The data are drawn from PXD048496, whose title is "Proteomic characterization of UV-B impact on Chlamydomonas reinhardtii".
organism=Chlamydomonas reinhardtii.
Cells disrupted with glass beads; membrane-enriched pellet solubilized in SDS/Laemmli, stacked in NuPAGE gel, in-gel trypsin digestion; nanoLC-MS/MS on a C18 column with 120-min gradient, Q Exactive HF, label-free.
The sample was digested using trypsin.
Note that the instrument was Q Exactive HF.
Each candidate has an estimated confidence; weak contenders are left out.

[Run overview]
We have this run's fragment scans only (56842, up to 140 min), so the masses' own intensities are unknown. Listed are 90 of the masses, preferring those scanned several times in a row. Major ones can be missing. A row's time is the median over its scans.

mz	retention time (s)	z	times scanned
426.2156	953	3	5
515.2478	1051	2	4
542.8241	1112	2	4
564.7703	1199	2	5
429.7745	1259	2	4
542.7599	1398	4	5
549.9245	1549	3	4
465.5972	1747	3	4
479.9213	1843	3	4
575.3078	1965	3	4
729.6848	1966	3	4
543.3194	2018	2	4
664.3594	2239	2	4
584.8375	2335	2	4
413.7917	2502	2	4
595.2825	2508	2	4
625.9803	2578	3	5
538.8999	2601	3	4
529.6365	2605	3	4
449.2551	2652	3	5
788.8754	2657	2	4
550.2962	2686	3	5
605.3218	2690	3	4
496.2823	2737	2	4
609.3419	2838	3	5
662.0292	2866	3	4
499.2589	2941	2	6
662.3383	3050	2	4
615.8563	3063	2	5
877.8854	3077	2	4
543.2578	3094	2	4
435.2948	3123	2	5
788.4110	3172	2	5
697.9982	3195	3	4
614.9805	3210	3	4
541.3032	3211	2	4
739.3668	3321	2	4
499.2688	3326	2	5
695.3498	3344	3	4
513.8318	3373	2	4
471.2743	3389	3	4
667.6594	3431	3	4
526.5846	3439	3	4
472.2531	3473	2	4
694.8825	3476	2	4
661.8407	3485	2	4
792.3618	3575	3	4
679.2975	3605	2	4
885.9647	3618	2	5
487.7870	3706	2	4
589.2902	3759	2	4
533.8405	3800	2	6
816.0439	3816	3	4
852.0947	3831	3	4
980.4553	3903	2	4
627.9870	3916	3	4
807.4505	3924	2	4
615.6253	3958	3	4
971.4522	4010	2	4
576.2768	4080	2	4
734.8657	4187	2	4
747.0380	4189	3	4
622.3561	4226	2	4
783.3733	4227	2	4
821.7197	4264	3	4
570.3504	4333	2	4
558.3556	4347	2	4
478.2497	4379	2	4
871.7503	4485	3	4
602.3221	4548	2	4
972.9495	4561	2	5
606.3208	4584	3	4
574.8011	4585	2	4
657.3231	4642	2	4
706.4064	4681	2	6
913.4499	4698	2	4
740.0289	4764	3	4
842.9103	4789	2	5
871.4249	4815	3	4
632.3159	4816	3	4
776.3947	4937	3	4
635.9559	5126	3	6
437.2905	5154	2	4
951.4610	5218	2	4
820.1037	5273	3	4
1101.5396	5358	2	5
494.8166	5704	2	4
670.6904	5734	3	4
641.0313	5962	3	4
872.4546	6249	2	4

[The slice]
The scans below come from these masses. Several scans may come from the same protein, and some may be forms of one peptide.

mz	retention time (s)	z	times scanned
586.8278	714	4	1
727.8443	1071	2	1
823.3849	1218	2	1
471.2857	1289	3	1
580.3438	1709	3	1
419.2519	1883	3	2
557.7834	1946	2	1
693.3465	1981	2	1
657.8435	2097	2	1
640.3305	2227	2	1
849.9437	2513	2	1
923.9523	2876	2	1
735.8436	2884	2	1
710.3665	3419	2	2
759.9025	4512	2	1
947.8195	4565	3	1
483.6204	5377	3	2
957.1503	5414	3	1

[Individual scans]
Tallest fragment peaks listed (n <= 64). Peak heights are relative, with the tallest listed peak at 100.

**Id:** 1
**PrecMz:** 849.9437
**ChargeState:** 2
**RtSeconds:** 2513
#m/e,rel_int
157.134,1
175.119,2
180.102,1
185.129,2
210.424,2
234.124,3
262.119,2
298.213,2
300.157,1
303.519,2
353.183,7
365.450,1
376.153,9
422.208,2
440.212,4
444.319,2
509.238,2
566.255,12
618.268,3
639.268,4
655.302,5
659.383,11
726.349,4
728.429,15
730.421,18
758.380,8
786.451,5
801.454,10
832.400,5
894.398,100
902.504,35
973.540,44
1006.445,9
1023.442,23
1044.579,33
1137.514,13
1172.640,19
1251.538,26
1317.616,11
Peak identities: 157.134: internal LA-CO | 175.119: y1 | 185.129: internal LA | 353.183: b3 | 422.208: b4-H2O | 440.212: b4 | 509.238: b5-H2O | 566.255: b6-H2O | 655.302: b7 | 659.383: y7 | 726.349: b8 | 730.421: y8 | 801.454: y9 | 902.504: y10 | 973.540: y11 | 1044.579: y12 | 1172.640: y14
Possible sequences:
- [Gln->pyro-Glu]-QLQSSGAAATAAGAATLAR (high, 99%)
Source protein: Signal recognition particle subunit SRP72 (CHLRE_03g182500v5, A8JH66)

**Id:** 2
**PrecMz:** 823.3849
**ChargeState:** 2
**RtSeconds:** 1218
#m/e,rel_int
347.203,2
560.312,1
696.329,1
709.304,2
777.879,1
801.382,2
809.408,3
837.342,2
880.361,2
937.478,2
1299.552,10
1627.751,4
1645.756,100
Peak identities: 347.203: y3 | 696.329: b6 | 709.304: y6 | 809.408: b7 | 837.342: y7 | 937.478: b8 | 1299.552: b11 | 1645.756: prec
Possible sequences:
- [Gln->pyro-Glu]-QAIRDELQSC[Carbamidomethyl]DATR (fairly high, 90%)
Source protein: Uncharacterized protein (CHLRE_11g478800v5, A0A2K3D8I4)

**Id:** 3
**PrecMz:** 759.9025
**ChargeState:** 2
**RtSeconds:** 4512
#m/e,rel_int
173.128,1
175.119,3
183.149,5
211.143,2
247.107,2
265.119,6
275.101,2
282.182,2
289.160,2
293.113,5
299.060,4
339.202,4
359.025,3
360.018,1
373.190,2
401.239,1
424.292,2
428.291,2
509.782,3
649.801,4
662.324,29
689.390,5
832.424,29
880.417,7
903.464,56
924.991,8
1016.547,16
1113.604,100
Peak identities: 175.119: y1 | 183.149: internal LP-CO | 211.143: internal LP | 265.119: a2 | 275.101: b2-H2O | 282.182: internal PIA | 289.160: y2 | 293.113: b2 | 339.202: internal PIAG | 662.324: y5 | 832.424: y7 | 903.464: y8 | 1016.547: y9 | 1113.604: y10
Possible sequences:
- EYLPIAGLPEFNR (high, 99%)
Source protein: Aspartate aminotransferase (CHLRE_09g387726v5, A8J129)

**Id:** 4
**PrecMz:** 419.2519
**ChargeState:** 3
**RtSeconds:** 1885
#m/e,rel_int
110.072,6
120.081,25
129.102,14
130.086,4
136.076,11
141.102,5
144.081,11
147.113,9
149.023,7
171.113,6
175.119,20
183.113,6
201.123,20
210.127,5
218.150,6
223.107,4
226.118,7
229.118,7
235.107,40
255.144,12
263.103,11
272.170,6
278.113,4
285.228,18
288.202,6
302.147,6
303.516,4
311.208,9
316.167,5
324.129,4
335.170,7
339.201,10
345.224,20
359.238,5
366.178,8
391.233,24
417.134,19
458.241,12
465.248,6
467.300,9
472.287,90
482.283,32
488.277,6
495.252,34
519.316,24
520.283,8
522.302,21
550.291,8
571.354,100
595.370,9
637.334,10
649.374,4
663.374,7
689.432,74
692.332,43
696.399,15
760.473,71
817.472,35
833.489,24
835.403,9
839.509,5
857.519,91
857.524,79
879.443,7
Peak identities: 120.081: immonium F | 129.102: y1-H2O | 130.086: y1-NH3 | 147.113: y1 | 171.113: b2 | 226.118: internal PAG | 339.201: internal PAGL | 345.224: y6^2+ | 391.233: y3 | 467.300: internal PAGLK | 689.432: y6 | 760.473: y7 | 857.524: y8
Possible sequences:
- AVEVPAGLKPFK (high, 99%)
Source protein: Uncharacterized protein (CHLRE_11g478800v5, A0A2K3D8I4)

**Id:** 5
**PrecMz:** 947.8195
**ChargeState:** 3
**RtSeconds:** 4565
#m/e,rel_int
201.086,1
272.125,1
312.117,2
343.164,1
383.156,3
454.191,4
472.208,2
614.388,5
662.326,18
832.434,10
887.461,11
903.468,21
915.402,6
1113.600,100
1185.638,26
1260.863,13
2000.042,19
Against scan 3, this peptide measures about 1322.65 Da heavier. Recurring here: scan 3's y5, y7, y8 and y10.
Peak identities: 201.086: b2 | 272.125: internal AEA | 312.117: b3-H2O | 343.164: internal AEAA | 383.156: b4-H2O | 454.191: b5-H2O | 472.208: b5 | 662.326: y5 | 832.434: y7 | 903.468: y8 | 1113.600: y10 | 1185.638: y22^2+ | 2000.042: y18
Possible sequences:
- EAEAALAADPAANKEYLPIAGLPEFNR (fairly high, 90%)
Source protein: Aspartate aminotransferase (CHLRE_09g387726v5, A8J129)

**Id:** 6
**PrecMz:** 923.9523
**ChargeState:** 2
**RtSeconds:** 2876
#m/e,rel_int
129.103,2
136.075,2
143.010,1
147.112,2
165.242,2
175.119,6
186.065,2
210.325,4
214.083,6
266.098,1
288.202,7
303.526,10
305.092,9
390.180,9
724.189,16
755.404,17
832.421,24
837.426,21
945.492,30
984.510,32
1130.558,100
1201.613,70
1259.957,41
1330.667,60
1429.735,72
Peak identities: 175.119: y1 | 288.202: y2 | 305.092: b3 | 832.421: y8 | 945.492: y9 | 1130.558: y11 | 1201.613: y12 | 1330.667: y13 | 1429.735: y14
Possible sequences:
- SC[Carbamidomethyl]GLVEAGQLASAEGELR (high, 99%)
Source protein: Signal recognition particle subunit SRP72 (CHLRE_03g182500v5, A8JH66)

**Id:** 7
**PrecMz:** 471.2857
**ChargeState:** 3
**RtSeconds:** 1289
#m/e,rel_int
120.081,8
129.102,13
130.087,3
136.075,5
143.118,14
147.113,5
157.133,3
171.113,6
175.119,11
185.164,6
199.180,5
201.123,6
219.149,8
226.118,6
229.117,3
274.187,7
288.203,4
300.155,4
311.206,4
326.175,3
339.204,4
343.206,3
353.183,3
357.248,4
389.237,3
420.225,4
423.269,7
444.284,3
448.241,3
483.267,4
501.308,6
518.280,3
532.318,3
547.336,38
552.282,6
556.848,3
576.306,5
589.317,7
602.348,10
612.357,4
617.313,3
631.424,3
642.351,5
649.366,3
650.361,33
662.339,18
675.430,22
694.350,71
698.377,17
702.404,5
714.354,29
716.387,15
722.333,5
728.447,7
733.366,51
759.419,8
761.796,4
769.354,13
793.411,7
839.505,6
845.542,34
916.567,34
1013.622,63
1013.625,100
Compared with scan 4, this peptide measures about 156.10 Da heavier. Recurring here: that scan's b2. Shifted by that mass, divided by the ion's charge: that scan's y3 to 547.336 (y4 here), y6 to 845.542 (y7 here), y6^2+ to 423.269 (y7^2+ here), y7 to 916.567 (y8 here), y8 to 1013.625 (y9 here).
Peak identities: 120.081: immonium F | 143.118: a2 | 171.113: b2 | 175.119: y1 | 226.118: internal PAG | 300.155: b3 | 339.204: internal PAGL | 423.269: y7^2+ | 547.336: y4 | 556.848: y10^2+ | 675.430: y5 | 845.542: y7 | 916.567: y8 | 1013.625: y9
Possible sequences:
- AVEVPAGLKPFKR (high, 99%)
Source protein: Uncharacterized protein (CHLRE_11g478800v5, A0A2K3D8I4)

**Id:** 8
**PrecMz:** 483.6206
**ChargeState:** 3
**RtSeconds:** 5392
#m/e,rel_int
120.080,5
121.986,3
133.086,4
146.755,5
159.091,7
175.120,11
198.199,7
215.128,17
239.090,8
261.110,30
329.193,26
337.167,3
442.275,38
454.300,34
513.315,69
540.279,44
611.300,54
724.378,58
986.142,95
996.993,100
Peak identities: 175.120: y1 | 329.193: y3 | 442.275: y4 | 513.315: y5 | 611.300: internal PELEAA | 724.378: b7
Possible sequences:
- IPELEAALVALGPR (fairly high, 90%)
Source protein: 3-hydroxyisobutyryl-CoA hydrolase (CHLRE_06g278215v5, A8J8Y6)

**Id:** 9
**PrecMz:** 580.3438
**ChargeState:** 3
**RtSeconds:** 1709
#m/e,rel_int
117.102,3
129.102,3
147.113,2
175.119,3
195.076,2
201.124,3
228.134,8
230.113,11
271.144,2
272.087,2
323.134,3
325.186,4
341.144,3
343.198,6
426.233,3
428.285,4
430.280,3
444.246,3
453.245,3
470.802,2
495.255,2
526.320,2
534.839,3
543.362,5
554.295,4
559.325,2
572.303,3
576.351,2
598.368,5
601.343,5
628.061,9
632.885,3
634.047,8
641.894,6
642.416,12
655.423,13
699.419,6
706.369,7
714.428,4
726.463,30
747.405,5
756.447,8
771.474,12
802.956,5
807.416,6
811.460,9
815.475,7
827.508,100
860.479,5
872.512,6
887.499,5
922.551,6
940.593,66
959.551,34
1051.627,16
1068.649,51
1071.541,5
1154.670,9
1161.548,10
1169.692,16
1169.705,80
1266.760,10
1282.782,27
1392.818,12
Peak identities: 129.102: y1-H2O | 147.113: y1 | 201.124: y2-NH3 | 228.134: b2 | 230.113: internal QT | 325.186: internal TQL-H2O | 343.198: internal TQL | 428.285: y4 | 444.246: internal TQLT | 470.802: y9^2+ | 526.320: y10-NH3^2+ | 576.351: y11-H2O^2+ | 632.885: y12-H2O^2+ | 641.894: y12^2+ | 655.423: y6 | 726.463: y7 | 756.447: y14^2+ | 827.508: y8 | 940.593: y9 | 1051.627: y10-NH3 | 1068.649: y10 | 1169.705: y11 | 1282.782: y12 | 1392.818: y13-H2O
Possible sequences:
- VQTQLTQLTAARPLAK (high, 99%)
Source protein: Uncharacterized protein (CHLRE_11g478800v5, A0A2K3D8I4)
Probably co-isolated: VTSTEVLLAAR/2 at m/z 580.34, with 175.119: y1 | 430.280: y4 | 543.362: y5 | 771.474: y7 | 959.551: y9

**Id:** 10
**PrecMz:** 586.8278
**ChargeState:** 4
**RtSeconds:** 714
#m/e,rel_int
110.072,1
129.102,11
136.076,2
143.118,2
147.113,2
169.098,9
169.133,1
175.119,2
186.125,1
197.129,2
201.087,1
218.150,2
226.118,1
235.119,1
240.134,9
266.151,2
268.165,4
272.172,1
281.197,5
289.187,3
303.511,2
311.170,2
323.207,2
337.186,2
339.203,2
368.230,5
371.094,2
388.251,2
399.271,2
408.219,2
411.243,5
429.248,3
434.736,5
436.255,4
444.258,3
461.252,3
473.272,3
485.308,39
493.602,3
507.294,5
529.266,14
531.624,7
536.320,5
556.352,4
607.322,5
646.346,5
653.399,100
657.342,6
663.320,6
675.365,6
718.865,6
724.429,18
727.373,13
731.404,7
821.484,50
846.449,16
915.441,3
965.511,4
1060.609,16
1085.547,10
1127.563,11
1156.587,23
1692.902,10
Peak identities: 129.102: y1-H2O | 147.113: y1 | 169.098: internal PA | 169.133: internal PV-CO | 197.129: internal PV | 201.087: internal EA | 218.150: y2 | 240.134: b2-H2O | 266.151: internal PAP | 268.165: internal APV | 289.187: y3 | 311.170: internal AAPA | 337.186: internal PAAP | 339.203: internal APVA | 368.230: internal AKPA | 388.251: y4 | 411.243: y9^2+ | 436.255: internal PAPVA | 461.252: b13^3+ | 485.308: y5 | 507.294: internal PAPVAA | 529.266: b5 | 556.352: y6 | 653.399: y7 | 724.429: y8 | 821.484: y9 | 846.449: b17^2+ | 1060.609: y12 | 1085.547: b10 | 1156.587: b11
Possible sequences:
- KEEAAKAEEVAKPAAPAPAPVAAK (high, 99%)
Source protein: Uncharacterized protein (CHLRE_11g478800v5, A0A2K3D8I4)

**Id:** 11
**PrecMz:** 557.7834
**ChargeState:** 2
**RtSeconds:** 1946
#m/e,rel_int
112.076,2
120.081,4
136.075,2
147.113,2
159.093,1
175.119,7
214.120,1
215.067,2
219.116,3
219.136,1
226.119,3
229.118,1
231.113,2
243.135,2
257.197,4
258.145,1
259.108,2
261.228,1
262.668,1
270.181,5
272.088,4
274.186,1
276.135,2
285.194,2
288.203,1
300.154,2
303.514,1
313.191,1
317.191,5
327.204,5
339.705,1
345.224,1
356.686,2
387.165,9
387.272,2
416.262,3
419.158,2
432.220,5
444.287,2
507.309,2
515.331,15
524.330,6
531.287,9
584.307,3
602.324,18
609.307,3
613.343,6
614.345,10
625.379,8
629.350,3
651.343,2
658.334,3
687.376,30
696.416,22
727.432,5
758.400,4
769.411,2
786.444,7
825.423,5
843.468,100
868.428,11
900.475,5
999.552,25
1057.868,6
Peak identities: 120.081: immonium F | 175.119: y1 | 215.067: b2 | 272.088: b3 | 274.186: y2 | 276.135: internal AGF | 313.191: y5^2+ | 339.705: y6-H2O^2+ | 387.272: y3 | 419.158: b4 | 507.309: y4-NH3 | 524.330: y4 | 625.379: y5 | 696.416: y6
Possible sequences:
- [Formyl]-DAGFATHLVR (medium, 80%)
- something unlisted (very low, 20%)
Source protein: 3-hydroxyisobutyryl-CoA hydrolase (CHLRE_06g278215v5, A8J8Y6), if the peptide is right

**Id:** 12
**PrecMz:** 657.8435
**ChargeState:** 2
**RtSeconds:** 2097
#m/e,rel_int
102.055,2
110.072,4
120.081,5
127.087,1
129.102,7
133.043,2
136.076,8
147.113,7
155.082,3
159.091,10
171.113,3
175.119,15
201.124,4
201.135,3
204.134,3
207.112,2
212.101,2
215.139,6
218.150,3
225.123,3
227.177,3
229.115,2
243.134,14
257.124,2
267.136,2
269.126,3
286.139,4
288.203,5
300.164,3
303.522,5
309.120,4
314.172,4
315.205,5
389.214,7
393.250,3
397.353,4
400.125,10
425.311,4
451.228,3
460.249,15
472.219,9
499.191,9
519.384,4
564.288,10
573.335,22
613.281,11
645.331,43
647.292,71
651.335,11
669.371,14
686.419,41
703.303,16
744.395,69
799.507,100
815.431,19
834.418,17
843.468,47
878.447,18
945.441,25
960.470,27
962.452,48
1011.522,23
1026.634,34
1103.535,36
Peak identities: 129.102: y1-H2O | 147.113: y1 | 159.091: immonium W | 204.134: y2 | 257.124: internal GAQ | 286.139: b3 | 389.214: y4 | 472.219: b4 | 645.331: y7 | 744.395: y8 | 843.468: y9
Possible sequences:
- GDLWVVGAQNAGK (high, 98%)
Source protein: Uncharacterized protein (CHLRE_07g315400v5, A8I699)

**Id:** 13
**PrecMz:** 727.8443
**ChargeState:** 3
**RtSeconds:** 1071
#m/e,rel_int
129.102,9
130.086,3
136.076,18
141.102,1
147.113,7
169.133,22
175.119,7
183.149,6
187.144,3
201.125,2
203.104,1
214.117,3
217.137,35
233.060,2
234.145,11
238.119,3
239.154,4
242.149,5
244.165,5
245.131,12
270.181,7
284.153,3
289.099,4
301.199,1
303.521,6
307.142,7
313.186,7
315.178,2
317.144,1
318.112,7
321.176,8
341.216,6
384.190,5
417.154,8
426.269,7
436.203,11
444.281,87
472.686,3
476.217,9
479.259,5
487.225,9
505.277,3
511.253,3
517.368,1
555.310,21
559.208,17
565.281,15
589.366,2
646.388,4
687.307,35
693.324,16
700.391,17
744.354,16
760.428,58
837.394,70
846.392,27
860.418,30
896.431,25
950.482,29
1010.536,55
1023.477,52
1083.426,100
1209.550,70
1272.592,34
Peak identities: -
Possible sequences: no reliable match

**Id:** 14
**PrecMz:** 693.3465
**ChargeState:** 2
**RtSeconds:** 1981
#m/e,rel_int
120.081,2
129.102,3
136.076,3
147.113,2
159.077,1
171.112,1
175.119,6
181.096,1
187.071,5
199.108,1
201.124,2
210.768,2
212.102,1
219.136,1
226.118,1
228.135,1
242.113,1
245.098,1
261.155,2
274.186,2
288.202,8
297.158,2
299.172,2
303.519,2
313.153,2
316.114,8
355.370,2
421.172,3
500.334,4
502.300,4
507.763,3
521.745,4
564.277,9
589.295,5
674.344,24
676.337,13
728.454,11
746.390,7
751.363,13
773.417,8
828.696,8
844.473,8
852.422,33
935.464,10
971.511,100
Peak identities: 159.077: a2 | 171.112: internal PT-CO | 175.119: y1 | 181.096: internal PT-H2O | 187.071: b2 | 199.108: internal PT | 201.124: internal TV | 288.202: y2 | 316.114: b3 | 502.300: y4 | 674.344: y6 | 751.363: b8-H2O | 773.417: y7 | 971.511: y9
Possible sequences:
- ADEVPTVGDVDIR (high, 99%)
Source protein: Rhodanese domain-containing protein (CHLRE_13g602650v5, A0A2K3D1A1)

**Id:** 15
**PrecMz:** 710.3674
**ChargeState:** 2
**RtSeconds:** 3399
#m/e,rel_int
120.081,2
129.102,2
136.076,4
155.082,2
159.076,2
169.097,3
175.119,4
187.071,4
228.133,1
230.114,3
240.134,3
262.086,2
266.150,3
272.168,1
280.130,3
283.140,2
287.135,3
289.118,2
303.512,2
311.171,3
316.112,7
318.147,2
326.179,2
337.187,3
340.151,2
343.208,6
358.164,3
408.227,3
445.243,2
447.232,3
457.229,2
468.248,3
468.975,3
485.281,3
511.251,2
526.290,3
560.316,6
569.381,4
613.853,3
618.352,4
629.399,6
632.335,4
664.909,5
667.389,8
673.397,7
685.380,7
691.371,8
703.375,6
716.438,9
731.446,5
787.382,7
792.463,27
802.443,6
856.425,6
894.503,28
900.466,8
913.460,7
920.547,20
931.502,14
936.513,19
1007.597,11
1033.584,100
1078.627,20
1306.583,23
Peak identities: 120.081: immonium F | 136.076: immonium Y | 159.076: a2 | 175.119: y1 | 187.071: b2 | 316.112: b3 | 326.179: y3-NH3 | 343.208: y3 | 569.381: y5 | 716.438: y6 | 936.513: y8 | 1033.584: y9
Possible sequences:
- DAEAPGYFIIPAR (high, 99%)
Source protein: Uncharacterized protein (CHLRE_07g315400v5, A8I699)
Probably co-isolated: LDEMEELLTGNR/2 at m/z 710.34, with 447.232: y4 | 560.316: y5 | 673.397: y6 | 802.443: y7

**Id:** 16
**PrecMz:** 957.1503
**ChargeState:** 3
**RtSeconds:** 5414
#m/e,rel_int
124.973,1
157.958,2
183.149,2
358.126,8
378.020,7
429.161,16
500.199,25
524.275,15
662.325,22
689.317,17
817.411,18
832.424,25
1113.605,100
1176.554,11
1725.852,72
Peak identities: 358.126: b3 | 429.161: b4 | 500.199: b5 | 662.325: y5 | 832.424: y7 | 1113.605: y10
Possible sequences:
- [Formyl]-EAEAALAADPAANKEYLPIAGLPEFNR (low, 40%)
- something unlisted (low, 60%)
Source protein: Aspartate aminotransferase (CHLRE_09g387726v5, A8J129), if the peptide is right

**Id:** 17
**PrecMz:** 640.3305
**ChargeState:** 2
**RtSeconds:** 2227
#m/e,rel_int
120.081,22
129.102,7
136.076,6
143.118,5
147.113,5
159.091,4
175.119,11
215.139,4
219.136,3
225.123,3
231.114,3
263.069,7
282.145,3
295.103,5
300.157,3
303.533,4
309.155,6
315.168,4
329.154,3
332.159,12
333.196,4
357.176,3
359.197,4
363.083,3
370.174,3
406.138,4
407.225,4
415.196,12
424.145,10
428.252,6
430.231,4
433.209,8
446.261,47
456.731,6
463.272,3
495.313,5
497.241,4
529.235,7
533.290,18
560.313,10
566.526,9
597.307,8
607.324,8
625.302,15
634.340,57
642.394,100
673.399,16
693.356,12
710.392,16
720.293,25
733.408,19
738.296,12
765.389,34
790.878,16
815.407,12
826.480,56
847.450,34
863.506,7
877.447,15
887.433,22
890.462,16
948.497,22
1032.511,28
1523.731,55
Peak identities: 120.081: immonium F | 129.102: y1-H2O | 147.113: y1 | 282.145: internal PTT-H2O | 300.157: internal PTT | 315.168: internal TNV | 332.159: b3 | 415.196: b4-H2O | 428.252: y4-H2O | 433.209: b4 | 446.261: y4 | 529.235: b5-H2O | 533.290: y5 | 634.340: y6 | 733.408: y7 | 847.450: y8 | 948.497: y9
Possible sequences:
- [Formyl]-GVFTNVTSPTTK (fairly high, 90%)
Source protein: a variant or close relative of Sedoheptulose-1,7-bisphosphatase, chloroplastic (CSBP, P46284)

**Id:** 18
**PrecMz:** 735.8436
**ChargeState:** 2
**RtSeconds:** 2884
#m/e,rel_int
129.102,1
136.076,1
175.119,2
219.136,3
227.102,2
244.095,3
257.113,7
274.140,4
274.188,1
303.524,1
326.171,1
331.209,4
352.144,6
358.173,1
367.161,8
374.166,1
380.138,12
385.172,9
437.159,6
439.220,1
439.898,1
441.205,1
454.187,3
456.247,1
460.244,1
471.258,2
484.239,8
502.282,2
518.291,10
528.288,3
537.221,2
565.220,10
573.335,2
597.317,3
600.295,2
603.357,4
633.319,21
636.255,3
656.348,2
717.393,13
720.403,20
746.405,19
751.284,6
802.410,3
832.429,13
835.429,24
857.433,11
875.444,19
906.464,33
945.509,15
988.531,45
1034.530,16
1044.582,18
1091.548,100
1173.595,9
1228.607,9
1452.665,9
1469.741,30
Peak identities: 175.119: y1 | 274.188: y2 | 331.209: y3 | 352.144: a3 | 380.138: b3 | 437.159: b4 | 537.221: a5 | 565.220: b5 | 573.335: y5 | 636.255: b6 | 720.403: y6 | 751.284: b7 | 835.429: y7 | 906.464: y8 | 1034.530: y9 | 1091.548: y10 | 1228.607: y11
Possible sequences:
- C[Pyro-carbamidomethyl]VHGQADFLEGVR (medium, 75%)
- something unlisted (very low, 25%)
Source protein: 3-hydroxyisobutyryl-CoA hydrolase (CHLRE_06g278215v5, A8J8Y6), if the peptide is right

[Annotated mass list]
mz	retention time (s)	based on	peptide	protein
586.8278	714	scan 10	KEEAAKAEEVAKPAAPAPAPVAAK	Uncharacterized protein (A0A2K3D8I4)
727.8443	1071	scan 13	no label	-
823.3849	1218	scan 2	[Gln->pyro-Glu]-QAIRDELQSC[Carbamidomethyl]DATR	Uncharacterized protein (A0A2K3D8I4)
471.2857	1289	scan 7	AVEVPAGLKPFKR	Uncharacterized protein (A0A2K3D8I4)
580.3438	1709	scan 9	VQTQLTQLTAARPLAK	Uncharacterized protein (A0A2K3D8I4)
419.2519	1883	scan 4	AVEVPAGLKPFK	Uncharacterized protein (A0A2K3D8I4)
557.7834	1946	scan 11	[Formyl]-DAGFATHLVR (uncertain)	3-hydroxyisobutyryl-CoA hydrolase (A8J8Y6), if the peptide is right
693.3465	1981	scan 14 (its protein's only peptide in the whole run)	ADEVPTVGDVDIR	Rhodanese domain-containing protein (A0A2K3D1A1) (rests on one peptide)
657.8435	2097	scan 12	GDLWVVGAQNAGK	Uncharacterized protein (A8I699)
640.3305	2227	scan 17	[Formyl]-GVFTNVTSPTTK	a variant or close relative of CSBP
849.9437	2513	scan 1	[Gln->pyro-Glu]-QLQSSGAAATAAGAATLAR	Signal recognition particle subunit SRP72 (A8JH66)
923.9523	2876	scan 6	SC[Carbamidomethyl]GLVEAGQLASAEGELR	Signal recognition particle subunit SRP72 (A8JH66)
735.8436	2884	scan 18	C[Pyro-carbamidomethyl]VHGQADFLEGVR (uncertain)	3-hydroxyisobutyryl-CoA hydrolase (A8J8Y6), if the peptide is right
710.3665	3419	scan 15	DAEAPGYFIIPAR	Uncharacterized protein (A8I699)
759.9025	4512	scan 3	EYLPIAGLPEFNR	Aspartate aminotransferase (A8J129)
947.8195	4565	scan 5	EAEAALAADPAANKEYLPIAGLPEFNR	Aspartate aminotransferase (A8J129)
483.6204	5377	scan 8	IPELEAALVALGPR	3-hydroxyisobutyryl-CoA hydrolase (A8J8Y6)
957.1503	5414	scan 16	[Formyl]-EAEAALAADPAANKEYLPIAGLPEFNR (only a guess)	Aspartate aminotransferase (A8J129), if the peptide is right

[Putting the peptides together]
- Scans 1 and 6: 2 peptides of Signal recognition particle subunit SRP72 (CHLRE_03g182500v5, A8JH66). These scans cover residues 188-205 and 548-566 of its 746 residues.
- Scans 2, 4, 7, 9 and 10: 5 peptides of Uncharacterized protein (CHLRE_11g478800v5, A0A2K3D8I4). These scans cover residues 114-127, 173-188, 360-372 and 629-652 of its 678 residues.
- Scans 3 and 5: 2 peptides of Aspartate aminotransferase (CHLRE_09g387726v5, A8J129). These scans cover residues 75-101 of its 433 residues. Scan 16 may belong here too.
- Scans 12 and 15: 2 peptides of Uncharacterized protein (CHLRE_07g315400v5, A8I699). These scans cover residues 172-184 and 403-415 of its 733 residues.